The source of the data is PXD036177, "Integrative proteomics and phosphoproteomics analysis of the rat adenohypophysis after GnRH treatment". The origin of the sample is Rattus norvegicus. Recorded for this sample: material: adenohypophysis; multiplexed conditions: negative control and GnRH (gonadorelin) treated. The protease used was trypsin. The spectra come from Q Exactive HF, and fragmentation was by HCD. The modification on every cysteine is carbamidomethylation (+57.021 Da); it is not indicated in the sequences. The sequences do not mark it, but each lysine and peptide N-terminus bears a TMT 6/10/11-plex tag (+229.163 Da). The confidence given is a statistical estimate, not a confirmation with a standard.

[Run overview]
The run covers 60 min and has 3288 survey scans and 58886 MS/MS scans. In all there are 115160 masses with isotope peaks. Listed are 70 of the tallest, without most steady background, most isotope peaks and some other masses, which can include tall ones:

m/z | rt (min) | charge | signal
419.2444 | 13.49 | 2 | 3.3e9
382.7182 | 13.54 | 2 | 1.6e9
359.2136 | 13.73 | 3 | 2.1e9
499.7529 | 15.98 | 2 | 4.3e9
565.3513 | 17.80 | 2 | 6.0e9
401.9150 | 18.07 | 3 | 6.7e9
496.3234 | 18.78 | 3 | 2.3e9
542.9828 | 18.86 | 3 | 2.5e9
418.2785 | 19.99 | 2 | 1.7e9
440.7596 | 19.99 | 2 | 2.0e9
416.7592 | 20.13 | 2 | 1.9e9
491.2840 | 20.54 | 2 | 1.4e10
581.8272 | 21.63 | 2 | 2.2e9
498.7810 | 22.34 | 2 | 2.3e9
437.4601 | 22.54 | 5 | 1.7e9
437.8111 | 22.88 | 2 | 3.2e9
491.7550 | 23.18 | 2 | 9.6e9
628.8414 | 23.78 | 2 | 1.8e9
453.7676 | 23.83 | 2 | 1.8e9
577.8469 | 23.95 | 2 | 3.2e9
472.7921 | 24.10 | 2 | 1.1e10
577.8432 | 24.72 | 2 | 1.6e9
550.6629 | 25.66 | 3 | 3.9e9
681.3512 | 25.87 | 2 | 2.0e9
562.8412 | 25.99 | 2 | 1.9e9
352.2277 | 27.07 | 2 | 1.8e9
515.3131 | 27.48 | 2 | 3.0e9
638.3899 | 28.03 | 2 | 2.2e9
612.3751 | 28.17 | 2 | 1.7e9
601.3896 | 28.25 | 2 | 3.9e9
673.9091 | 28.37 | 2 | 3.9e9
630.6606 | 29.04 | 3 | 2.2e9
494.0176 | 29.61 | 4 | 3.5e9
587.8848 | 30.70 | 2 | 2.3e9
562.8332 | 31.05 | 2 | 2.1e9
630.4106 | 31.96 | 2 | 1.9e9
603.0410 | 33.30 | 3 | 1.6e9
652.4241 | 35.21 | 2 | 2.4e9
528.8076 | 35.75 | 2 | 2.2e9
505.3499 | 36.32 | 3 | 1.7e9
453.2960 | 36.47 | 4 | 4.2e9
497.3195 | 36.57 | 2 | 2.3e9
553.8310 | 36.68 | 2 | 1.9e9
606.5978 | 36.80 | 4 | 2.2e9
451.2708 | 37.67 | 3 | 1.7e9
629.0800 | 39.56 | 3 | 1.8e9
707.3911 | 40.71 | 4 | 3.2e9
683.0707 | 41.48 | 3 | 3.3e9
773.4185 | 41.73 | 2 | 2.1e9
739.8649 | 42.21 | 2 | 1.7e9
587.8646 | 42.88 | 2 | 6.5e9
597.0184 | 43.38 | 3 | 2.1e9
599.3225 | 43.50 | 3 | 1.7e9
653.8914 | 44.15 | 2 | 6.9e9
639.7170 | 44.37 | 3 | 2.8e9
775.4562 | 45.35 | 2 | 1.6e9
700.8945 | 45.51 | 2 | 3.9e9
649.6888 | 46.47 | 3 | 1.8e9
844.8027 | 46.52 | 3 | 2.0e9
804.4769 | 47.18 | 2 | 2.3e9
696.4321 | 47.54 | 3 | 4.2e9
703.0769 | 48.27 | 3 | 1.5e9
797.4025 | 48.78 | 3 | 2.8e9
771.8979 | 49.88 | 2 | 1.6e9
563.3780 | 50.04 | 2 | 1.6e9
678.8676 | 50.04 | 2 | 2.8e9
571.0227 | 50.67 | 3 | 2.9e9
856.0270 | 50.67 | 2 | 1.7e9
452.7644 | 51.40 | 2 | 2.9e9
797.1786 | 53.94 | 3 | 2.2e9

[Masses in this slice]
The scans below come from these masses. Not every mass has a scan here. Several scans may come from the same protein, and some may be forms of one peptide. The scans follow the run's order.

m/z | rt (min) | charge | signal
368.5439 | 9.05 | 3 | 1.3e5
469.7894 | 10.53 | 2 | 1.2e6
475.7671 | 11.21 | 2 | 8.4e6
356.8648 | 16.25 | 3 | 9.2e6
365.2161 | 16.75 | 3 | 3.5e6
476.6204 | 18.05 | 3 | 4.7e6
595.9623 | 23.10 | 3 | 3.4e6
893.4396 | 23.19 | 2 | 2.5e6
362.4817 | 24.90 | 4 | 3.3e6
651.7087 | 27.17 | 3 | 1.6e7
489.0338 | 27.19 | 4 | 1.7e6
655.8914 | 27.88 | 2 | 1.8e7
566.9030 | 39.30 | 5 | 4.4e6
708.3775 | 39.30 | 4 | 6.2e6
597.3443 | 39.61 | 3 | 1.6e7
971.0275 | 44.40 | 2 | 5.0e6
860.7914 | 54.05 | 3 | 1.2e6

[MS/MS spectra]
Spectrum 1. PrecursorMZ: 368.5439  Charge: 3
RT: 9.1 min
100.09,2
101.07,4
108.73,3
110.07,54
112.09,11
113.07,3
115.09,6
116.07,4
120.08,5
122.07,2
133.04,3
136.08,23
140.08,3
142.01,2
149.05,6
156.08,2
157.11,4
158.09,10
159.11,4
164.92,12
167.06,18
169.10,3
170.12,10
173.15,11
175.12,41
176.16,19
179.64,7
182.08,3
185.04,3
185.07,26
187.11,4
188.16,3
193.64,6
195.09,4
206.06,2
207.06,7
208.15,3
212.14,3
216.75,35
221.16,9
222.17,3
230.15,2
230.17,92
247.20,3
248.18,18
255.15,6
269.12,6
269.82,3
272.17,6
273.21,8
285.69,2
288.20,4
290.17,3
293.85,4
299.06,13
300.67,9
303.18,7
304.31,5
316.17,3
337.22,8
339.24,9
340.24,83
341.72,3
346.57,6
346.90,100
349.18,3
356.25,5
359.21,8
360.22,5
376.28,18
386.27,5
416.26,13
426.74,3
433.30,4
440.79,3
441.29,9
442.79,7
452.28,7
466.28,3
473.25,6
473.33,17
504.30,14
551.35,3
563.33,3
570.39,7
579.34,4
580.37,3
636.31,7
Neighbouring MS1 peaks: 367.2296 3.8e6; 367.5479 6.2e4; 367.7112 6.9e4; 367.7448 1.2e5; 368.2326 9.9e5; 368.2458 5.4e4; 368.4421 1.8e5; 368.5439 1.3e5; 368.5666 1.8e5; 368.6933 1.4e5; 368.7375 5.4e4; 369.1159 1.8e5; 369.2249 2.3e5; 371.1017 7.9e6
Rank 1: no peptide assigned

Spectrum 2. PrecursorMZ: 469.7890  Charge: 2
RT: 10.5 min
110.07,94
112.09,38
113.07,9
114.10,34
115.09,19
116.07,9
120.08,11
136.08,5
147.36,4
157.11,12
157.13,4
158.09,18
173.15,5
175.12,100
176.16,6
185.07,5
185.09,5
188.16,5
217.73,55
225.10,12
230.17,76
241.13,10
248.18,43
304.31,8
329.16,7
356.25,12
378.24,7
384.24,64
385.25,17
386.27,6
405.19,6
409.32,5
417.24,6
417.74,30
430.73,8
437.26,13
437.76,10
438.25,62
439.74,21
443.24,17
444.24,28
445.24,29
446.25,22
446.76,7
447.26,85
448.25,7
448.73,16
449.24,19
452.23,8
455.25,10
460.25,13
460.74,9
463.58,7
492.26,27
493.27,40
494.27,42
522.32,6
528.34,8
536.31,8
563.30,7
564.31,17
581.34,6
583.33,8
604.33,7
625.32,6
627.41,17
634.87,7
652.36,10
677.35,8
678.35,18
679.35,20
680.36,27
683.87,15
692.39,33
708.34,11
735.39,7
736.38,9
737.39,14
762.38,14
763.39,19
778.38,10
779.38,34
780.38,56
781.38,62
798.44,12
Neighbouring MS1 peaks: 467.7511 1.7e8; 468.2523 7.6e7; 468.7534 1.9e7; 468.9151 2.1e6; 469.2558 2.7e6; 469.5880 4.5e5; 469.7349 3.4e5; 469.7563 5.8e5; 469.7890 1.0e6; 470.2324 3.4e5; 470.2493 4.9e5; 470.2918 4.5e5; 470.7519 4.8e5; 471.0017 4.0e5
Rank 1: unknown

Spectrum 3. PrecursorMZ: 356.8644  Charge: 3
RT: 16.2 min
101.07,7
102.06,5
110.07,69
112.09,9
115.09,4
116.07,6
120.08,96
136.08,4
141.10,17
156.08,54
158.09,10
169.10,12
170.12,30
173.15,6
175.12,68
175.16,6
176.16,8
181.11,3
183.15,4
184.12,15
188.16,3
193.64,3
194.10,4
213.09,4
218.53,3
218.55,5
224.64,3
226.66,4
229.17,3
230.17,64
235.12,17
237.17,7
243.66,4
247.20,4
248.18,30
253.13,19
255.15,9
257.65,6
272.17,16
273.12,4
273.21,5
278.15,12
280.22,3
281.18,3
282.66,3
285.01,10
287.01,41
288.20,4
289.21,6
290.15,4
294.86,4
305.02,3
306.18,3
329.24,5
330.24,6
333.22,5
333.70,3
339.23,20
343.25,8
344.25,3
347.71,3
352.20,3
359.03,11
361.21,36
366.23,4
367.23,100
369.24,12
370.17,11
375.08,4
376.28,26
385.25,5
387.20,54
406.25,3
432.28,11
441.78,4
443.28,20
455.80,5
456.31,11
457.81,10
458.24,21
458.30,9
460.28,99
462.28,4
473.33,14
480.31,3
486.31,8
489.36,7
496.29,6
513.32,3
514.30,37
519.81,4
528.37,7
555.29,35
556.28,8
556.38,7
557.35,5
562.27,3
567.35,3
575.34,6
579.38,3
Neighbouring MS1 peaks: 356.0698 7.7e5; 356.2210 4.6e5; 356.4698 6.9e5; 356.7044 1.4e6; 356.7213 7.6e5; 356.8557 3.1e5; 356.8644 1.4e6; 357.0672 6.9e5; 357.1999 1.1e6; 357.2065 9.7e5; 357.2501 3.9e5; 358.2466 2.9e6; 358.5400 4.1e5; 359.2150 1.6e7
Rank 1: HFPAPDR, 0.99
Peak annotations: 175.12 y1; 290.15 y2; 387.20 y3; 194.10 y3^2; 458.24 y4; 555.29 y5; 278.15 y5^2; 367.23 b1; 184.12 b1^2; 514.30 b2; 257.65 b2^2; 306.18 b3^2; 158.09 y1-NH3; 273.12 y2-NH3; 370.17 y3-NH3; 496.29 b2-H2O; 339.23 a1; 486.31 a2; 141.10 int(PA-CO); 169.10 int(PA); 213.09 int(PD); 110.07 immonium H; 112.09 immonium R-NH3; 120.08 immonium F; 230.17 tag ion

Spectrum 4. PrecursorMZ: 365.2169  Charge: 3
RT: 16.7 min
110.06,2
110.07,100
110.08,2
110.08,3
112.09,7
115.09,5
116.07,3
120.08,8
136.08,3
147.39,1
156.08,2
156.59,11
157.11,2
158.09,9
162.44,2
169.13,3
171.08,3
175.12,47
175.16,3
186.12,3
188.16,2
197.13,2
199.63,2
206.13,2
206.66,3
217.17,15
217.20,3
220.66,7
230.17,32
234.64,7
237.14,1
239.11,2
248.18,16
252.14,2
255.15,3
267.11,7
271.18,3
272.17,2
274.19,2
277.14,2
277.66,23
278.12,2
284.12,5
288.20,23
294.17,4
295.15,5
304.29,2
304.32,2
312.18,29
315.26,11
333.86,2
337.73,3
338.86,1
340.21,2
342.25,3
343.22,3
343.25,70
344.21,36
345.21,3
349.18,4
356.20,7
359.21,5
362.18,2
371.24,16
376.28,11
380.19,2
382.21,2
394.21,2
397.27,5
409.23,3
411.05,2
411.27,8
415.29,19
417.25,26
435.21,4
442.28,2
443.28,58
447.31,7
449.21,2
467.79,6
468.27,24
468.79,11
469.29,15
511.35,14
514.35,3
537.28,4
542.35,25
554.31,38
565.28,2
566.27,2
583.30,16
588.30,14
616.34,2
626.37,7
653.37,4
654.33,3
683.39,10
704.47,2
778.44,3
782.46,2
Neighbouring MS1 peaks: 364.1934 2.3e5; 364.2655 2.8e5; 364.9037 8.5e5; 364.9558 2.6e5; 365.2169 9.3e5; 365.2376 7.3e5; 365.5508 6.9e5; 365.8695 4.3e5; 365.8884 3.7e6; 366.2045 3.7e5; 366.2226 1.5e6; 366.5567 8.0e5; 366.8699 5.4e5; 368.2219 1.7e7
Rank 1: IPADGVHR, 0.99
Peak annotations: 175.12 y1; 312.18 y2; 156.59 y2^2; 206.13 y3^2; 468.27 y4; 234.64 y4^2; 583.30 y5; 654.33 y6; 343.25 b1; 511.35 b3; 626.37 b4; 683.39 b5; 782.46 b6; 157.11 y1-H2O; 158.09 y1-NH3; 294.17 y2-H2O; 295.15 y2-NH3; 565.28 y5-H2O; 566.27 y5-NH3; 315.26 a1; 359.21 prec-H2O^3; 284.12 int(PAD); 110.07 immonium H; 112.09 immonium R-NH3; 230.17 tag ion
Further peaks fit a co-eluting peptide: NVVHELR/3 at m/z 365.89, with 288.20 y2; 417.25 y3; 443.28 b2; 542.35 b3; 554.31 y4; 653.37 y5

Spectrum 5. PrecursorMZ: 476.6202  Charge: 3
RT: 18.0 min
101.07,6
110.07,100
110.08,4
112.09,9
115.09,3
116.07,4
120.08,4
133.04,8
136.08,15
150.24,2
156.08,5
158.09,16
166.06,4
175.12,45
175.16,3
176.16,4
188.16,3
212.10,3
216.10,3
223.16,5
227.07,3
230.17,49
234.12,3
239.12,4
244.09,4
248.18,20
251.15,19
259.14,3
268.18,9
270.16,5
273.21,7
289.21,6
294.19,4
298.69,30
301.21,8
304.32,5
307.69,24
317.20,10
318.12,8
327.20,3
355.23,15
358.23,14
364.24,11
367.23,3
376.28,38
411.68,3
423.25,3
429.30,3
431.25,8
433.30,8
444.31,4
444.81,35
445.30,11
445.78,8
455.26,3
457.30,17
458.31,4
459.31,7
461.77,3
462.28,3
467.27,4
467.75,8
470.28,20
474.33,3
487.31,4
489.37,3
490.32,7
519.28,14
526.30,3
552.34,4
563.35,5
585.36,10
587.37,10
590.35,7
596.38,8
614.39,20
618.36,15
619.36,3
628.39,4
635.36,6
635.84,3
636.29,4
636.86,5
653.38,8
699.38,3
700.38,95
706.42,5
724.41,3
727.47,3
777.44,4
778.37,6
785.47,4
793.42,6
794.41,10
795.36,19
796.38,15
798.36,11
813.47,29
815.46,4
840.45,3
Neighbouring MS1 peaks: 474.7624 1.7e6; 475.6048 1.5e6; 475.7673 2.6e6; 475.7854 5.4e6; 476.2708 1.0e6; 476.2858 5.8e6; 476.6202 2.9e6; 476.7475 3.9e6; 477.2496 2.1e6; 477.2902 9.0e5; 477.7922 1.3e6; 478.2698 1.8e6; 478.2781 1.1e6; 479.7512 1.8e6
Rank 1: QVQDLHTK with an M+1 precursor, 0.98
Peak annotations: 376.28 y1; 614.39 y3; 307.69 y3^2; 727.47 y4; 364.24 y4^2; 358.23 b1; 457.30 b2; 585.36 b3; 700.38 b4; 813.47 b5; 459.31 y2-H2O; 596.38 y3-H2O; 298.69 y3-H2O^2; 355.23 y4-H2O^2; 785.47 a5; 470.28 prec-H2O^3; 216.10 int(QD-CO); 223.16 int(LH-CO); 239.12 int(HT); 244.09 int(QD); 251.15 int(LH); 101.07 immonium Q; 110.07 immonium H; 230.17 tag ion

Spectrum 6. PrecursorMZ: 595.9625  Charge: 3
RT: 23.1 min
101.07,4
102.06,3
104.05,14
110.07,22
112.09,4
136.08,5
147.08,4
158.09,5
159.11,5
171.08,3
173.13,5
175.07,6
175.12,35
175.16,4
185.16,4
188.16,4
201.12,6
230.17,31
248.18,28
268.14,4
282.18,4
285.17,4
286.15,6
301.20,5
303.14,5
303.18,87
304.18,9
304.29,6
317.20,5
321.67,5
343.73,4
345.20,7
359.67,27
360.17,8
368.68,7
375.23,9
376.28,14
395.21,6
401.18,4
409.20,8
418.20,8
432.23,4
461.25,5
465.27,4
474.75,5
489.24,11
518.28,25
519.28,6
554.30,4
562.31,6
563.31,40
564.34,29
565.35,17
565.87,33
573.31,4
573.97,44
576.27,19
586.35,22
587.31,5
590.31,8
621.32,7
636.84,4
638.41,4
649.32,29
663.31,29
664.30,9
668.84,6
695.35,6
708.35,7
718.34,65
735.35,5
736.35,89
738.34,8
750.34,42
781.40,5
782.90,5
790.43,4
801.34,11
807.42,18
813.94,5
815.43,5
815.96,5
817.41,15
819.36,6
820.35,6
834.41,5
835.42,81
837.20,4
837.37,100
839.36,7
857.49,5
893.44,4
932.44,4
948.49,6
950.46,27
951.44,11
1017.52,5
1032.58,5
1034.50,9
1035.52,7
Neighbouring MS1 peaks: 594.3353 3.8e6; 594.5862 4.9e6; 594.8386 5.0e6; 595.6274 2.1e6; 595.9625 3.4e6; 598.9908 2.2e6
Rank 1: SGSGMSVISSSSADQR with an M+1 precursor, 0.99
Peak annotations: 175.12 y1; 303.18 y2; 418.20 y3; 489.24 y4; 576.27 y5; 663.31 y6; 750.34 y7; 837.37 y8; 950.46 y9; 317.20 b1; 461.25 b3; 518.28 b4; 649.32 b5; 736.35 b6; 835.42 b7; 948.49 b8; 1035.52 b9; 158.09 y1-NH3; 285.17 y2-H2O; 286.15 y2-NH3; 401.18 y3-NH3; 819.36 y8-H2O; 820.35 y8-NH3; 932.44 y9-H2O; 718.34 b6-H2O; 817.41 b7-H2O; 1017.52 b9-H2O; 708.35 a6; 807.42 a7; 147.08 int(SS-CO); 173.13 int(IS-CO); 175.07 int(SS); 201.12 int(IS); 101.07 immonium Q; 104.05 immonium M; 112.09 immonium R-NH3; 230.17 tag ion

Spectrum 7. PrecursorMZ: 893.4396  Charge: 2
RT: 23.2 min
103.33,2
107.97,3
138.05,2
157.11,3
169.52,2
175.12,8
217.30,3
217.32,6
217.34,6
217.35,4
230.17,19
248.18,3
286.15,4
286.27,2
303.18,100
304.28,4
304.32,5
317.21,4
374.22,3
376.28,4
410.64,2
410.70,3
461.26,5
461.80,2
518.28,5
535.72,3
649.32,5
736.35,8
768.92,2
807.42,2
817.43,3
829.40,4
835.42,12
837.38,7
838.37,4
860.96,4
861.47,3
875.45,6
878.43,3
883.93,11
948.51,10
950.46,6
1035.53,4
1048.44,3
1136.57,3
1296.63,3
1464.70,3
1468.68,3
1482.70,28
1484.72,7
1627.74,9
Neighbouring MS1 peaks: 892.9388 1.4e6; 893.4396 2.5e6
Rank 1: SGSGMSVISSSSADQR with an M+1 precursor, 0.99
Peak annotations: 175.12 y1; 303.18 y2; 837.38 y8; 950.46 y9; 1136.57 y11; 1468.68 y15; 317.21 b1; 374.22 b2; 461.26 b3; 518.28 b4; 649.32 b5; 736.35 b6; 835.42 b7; 948.51 b8; 1035.53 b9; 1296.63 b12; 1482.70 b14; 157.11 y1-H2O; 286.15 y2-NH3; 817.43 b7-H2O; 1464.70 b14-H2O; 883.93 prec-H2O^2; 230.17 tag ion

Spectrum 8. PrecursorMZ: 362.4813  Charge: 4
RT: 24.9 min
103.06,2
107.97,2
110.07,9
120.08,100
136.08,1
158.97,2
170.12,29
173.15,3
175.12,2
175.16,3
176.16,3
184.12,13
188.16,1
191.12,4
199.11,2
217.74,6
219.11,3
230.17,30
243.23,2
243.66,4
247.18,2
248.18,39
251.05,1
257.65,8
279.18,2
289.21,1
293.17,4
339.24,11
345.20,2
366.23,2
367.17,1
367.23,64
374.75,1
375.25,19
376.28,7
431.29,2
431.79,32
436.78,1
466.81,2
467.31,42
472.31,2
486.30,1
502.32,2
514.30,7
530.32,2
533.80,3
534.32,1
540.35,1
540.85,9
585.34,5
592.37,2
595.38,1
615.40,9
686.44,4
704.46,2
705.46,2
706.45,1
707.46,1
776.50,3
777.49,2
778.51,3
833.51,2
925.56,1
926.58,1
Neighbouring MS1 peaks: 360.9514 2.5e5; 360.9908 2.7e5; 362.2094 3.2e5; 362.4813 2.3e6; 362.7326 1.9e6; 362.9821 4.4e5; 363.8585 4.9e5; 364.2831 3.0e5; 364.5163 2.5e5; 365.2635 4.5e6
Rank 1: unidentified

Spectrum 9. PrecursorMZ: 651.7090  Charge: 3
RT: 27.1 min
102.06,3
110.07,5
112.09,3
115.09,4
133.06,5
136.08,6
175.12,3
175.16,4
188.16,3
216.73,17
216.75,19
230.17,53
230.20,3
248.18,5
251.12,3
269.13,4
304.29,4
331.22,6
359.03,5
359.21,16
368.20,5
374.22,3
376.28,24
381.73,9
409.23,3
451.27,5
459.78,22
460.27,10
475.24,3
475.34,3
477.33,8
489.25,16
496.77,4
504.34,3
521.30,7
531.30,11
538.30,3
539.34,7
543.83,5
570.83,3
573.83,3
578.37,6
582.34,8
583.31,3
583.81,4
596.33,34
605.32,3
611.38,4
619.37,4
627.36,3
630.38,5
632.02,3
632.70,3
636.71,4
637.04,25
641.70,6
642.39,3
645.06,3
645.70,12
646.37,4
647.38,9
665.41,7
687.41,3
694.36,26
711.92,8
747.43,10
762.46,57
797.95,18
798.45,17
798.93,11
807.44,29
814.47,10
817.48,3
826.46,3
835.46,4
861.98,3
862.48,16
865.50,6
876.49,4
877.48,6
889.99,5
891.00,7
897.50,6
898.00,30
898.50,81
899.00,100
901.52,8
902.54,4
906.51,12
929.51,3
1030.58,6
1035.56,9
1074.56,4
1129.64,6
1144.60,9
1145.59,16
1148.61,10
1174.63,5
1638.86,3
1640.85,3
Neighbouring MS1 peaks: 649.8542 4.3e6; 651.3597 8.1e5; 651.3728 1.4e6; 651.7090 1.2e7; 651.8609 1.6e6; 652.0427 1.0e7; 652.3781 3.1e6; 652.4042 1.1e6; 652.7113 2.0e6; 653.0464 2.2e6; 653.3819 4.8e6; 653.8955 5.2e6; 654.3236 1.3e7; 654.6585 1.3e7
Rank 1: ETAYIVERPSTTK, 0.99
Peak annotations: 376.28 y1; 477.33 y2; 578.37 y3; 665.41 y4; 762.46 y5; 381.73 y5^2; 459.78 y6^2; 573.83 y8^2; 630.38 y9^2; 711.92 y10^2; 747.43 y11^2; 797.95 y12^2; 359.21 b1; 531.30 b3; 694.36 b4; 807.44 b5; 906.51 b6; 1035.56 b7; 596.33 b8^2; 901.52 y6-NH3; 451.27 y6-NH3^2; 1030.58 y7-NH3; 1129.64 y8-NH3; 1174.63 b8-NH3; 331.22 a1; 645.70 prec-H2O^3; 102.06 immonium E; 112.09 immonium R-NH3; 136.08 immonium Y; 230.17 tag ion

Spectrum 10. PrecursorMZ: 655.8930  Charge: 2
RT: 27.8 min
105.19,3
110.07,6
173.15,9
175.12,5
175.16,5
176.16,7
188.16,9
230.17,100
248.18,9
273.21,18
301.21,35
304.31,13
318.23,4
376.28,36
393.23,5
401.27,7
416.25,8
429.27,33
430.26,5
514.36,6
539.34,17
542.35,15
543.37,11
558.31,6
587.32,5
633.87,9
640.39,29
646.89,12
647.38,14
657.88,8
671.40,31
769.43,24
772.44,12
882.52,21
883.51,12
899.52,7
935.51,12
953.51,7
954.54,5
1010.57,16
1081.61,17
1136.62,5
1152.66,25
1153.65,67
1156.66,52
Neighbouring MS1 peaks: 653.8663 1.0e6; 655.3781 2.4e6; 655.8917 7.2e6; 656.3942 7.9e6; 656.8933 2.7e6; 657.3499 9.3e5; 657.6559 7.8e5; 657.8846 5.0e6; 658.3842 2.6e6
Rank 1: AQLETYK, 0.99
Peak annotations: 376.28 y1; 539.34 y2; 640.39 y3; 769.43 y4; 882.52 y5; 1010.57 y6; 301.21 b1; 429.27 b2; 542.35 b3; 671.40 b4; 772.44 b5; 935.51 b6; 273.21 a1; 401.27 a2; 514.36 a3; 646.89 prec-H2O^2; 647.38 prec-NH3^2; 230.17 tag ion

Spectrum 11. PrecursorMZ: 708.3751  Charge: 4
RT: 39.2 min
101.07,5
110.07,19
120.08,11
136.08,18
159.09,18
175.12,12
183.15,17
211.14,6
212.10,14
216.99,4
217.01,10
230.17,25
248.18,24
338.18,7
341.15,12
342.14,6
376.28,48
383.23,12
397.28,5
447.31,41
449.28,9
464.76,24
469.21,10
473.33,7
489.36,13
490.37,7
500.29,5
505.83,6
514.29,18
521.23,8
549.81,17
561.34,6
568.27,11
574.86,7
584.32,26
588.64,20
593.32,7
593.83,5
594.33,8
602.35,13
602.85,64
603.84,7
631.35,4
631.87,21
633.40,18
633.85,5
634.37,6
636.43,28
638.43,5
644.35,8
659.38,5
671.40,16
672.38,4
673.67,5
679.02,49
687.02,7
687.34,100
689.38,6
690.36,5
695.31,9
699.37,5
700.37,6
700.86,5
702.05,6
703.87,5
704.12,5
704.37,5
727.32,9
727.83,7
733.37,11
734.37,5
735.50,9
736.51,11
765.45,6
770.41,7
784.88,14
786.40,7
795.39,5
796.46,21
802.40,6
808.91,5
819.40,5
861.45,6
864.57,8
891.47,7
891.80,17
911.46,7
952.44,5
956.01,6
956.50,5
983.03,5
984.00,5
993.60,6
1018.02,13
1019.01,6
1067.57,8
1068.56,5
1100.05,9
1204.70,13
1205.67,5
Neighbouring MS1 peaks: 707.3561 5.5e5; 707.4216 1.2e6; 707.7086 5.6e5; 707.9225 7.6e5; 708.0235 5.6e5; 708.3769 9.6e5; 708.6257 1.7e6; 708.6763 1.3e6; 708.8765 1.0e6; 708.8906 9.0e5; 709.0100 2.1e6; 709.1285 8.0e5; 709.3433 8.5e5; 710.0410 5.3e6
Rank 1: KYFLHDDRDDGVDYWAK, 0.99
Peak annotations: 376.28 y1; 447.31 y2; 633.40 y3; 796.46 y4; 1067.57 y7; 784.88 y11^2; 449.28 b3^2; 505.83 b4^2; 631.87 b6^2; 689.38 b7^2; 588.64 b10^3; 1018.02 b13^2; 679.02 b13^3; 733.37 b14^3; 795.39 b15^3; 703.87 prec-H2O^4; 704.12 prec-NH3^4; 110.07 immonium H; 120.08 immonium F; 136.08 immonium Y; 159.09 immonium W; 230.17 tag ion; 704.37 prec-NH3^4 M+1

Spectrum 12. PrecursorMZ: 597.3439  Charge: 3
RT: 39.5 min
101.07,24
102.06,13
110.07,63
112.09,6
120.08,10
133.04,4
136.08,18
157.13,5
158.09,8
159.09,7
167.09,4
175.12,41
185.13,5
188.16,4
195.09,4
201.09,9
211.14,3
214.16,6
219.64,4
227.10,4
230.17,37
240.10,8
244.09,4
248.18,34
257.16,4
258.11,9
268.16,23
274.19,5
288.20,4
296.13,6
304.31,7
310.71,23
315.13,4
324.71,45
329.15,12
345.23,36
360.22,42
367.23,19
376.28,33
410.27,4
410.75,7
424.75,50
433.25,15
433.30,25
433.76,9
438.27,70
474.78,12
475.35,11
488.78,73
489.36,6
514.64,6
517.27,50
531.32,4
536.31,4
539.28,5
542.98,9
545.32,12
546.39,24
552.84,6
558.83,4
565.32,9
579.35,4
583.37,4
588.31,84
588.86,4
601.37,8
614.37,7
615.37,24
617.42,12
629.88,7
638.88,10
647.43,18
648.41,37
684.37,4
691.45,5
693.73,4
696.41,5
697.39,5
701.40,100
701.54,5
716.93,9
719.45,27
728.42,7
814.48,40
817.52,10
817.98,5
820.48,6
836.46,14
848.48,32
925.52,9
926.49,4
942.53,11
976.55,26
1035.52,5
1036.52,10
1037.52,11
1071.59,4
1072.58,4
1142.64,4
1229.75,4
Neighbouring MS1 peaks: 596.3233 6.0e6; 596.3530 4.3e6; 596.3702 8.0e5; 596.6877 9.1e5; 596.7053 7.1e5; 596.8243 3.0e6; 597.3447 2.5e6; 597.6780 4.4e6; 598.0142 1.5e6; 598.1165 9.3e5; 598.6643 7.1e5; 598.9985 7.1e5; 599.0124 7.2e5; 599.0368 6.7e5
Rank 1: HAPLAEQILAGDAVR, 0.99
Peak annotations: 175.12 y1; 274.19 y2; 345.23 y3; 517.27 y5; 588.31 y6; 701.40 y7; 814.48 y8; 942.53 y9; 1071.59 y10; 367.23 b1; 438.27 b2; 219.64 b2^2; 268.16 b3^2; 648.41 b4; 324.71 b4^2; 719.45 b5; 360.22 b5^2; 848.48 b6; 424.75 b6^2; 976.55 b7; 488.78 b7^2; 545.32 b8^2; 158.09 y1-NH3; 257.16 y2-NH3; 684.37 y7-NH3; 925.52 y9-NH3; 536.31 b8-H2O^2; 410.27 a2; 691.45 a5; 157.13 int(LA-CO); 185.13 int(LA); 201.09 int(AE); 211.14 int(PL); 240.10 int(EQ-H2O); 244.09 int(AGD); 258.11 int(EQ); 315.13 int(AGDA); 329.15 int(AEQ); 539.28 int(PLAEQ); 101.07 immonium Q; 102.06 immonium E; 110.07 immonium H; 112.09 immonium R-NH3; 230.17 tag ion

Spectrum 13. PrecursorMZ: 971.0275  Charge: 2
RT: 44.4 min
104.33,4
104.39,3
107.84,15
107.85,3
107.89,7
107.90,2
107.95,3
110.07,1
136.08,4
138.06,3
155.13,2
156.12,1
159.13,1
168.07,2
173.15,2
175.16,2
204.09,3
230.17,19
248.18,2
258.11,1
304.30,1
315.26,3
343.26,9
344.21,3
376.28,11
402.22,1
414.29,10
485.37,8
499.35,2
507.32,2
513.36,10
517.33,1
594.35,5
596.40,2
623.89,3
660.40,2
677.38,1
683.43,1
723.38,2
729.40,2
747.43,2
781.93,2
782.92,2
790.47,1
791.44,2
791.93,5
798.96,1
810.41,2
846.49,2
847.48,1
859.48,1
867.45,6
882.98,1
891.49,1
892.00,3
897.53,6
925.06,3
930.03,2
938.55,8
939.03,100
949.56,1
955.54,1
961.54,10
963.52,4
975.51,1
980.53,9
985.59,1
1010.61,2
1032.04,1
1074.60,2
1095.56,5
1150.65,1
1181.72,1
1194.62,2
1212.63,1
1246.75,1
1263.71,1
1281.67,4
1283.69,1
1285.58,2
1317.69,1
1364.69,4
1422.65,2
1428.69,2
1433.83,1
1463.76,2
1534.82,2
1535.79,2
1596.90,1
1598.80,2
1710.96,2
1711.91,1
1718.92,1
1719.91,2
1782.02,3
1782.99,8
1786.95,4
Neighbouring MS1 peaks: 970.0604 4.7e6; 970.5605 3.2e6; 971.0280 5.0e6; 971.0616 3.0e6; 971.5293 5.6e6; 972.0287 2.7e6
Rank 1: VPFSSVTM(+15.99)DQEVK, 0.50
Peak annotations: 376.28 y1; 847.48 y5; 1095.56 y7; 1194.62 y8; 1281.67 y9; 660.40 b4; 747.43 b5; 846.49 b6; 729.40 b5-H2O; 939.03 prec-CH4SO^2; 230.17 tag ion

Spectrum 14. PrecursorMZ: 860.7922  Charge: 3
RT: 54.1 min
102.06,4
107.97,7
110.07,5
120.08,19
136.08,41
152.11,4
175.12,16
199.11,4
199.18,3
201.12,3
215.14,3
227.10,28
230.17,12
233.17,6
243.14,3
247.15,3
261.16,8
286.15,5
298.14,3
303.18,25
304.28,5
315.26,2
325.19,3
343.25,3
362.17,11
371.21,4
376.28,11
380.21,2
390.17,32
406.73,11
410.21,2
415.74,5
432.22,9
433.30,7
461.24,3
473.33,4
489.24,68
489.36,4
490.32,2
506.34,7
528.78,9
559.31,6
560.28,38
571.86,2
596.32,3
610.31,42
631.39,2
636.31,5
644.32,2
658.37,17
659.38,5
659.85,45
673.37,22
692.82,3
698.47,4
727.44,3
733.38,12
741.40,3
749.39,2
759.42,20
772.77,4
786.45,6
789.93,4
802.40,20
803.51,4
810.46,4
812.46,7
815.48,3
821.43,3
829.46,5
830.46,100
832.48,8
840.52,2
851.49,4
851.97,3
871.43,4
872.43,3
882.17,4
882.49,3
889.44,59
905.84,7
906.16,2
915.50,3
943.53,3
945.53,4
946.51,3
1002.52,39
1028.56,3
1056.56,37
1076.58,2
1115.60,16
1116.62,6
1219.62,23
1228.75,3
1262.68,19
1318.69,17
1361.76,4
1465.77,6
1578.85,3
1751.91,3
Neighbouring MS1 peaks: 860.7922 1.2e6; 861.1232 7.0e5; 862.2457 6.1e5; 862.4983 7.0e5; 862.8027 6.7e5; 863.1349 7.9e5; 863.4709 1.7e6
Rank 1: SNQVTAPEYVFLISELAGEQR, 0.99
Peak annotations: 175.12 y1; 303.18 y2; 432.22 y3; 489.24 y4; 560.28 y5; 673.37 y6; 802.40 y7; 889.44 y8; 1002.52 y9; 1115.60 y10; 1262.68 y11; 1361.76 y12; 559.31 b3; 658.37 b4; 759.42 b5; 830.46 b6; 1056.56 b8; 1219.62 b9; 1318.69 b10; 1465.77 b11; 1578.85 b12; 286.15 y2-NH3; 871.43 y8-H2O; 741.40 b5-H2O; 1028.56 a8; 199.11 int(PE-CO); 201.12 int(VT); 215.14 int(EL-CO); 227.10 int(PE); 233.17 int(FL-CO); 243.14 int(EL); 247.15 int(VF); 261.16 int(FL); 298.14 int(APE); 390.17 int(PEY); 410.21 int(YVF); 636.31 int(PEYVF); 749.39 int(PEYVFL); 102.06 immonium E; 120.08 immonium F; 136.08 immonium Y; 230.17 tag ion

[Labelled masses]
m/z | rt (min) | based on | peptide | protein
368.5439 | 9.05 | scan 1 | no label | -
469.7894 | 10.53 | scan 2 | no label | -
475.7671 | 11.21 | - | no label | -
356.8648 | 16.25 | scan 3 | HFPAPDR | Sbno1
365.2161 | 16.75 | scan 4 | IPADGVHR | Kmt2a
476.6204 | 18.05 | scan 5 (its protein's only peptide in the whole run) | QVQDLHTK with an M+1 precursor | Hook1 (rests on one peptide)
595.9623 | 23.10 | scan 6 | SGSGMSVISSSSADQR with an M+1 precursor | Itsn1
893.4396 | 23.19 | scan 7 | SGSGMSVISSSSADQR with an M+1 precursor | Itsn1
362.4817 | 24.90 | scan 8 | no label | -
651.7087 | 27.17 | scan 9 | ETAYIVERPSTTK | Bclaf1
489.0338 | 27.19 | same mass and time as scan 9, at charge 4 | ETAYIVERPSTTK | Bclaf1
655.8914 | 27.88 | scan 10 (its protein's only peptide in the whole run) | AQLETYK | Hook1 (rests on one peptide)
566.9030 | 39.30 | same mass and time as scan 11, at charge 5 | KYFLHDDRDDGVDYWAK | Bclaf1
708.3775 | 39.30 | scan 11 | KYFLHDDRDDGVDYWAK | Bclaf1
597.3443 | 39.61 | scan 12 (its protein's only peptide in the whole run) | HAPLAEQILAGDAVR | Bysl (rests on one peptide)
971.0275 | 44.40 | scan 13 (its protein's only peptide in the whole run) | VPFSSVTM(+15.99)DQEVK (only a guess) | Ccdc18, if the peptide is right (rests on one peptide)
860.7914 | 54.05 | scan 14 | SNQVTAPEYVFLISELAGEQR | Sbno1

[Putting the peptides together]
- Scans 3 and 14: 2 peptides of Protein strawberry notch homolog 1 (Sbno1, Q5BJL5). These scans cover residues 632-638 and 860-880 of its 1269 residues.
- Scans 5 and 10: 2 peptides of Hook microtubule-tethering protein 1 (Hook1, A0ABK0LH30). These scans cover residues 374-380 and 382-389 of its 733 residues.
- Scans 9 and 11: 2 peptides of Mitochondrial fission regulator 2 (Bclaf1, A0A0G2K1G0). These scans cover residues 468-480 and 851-867 of its 926 residues.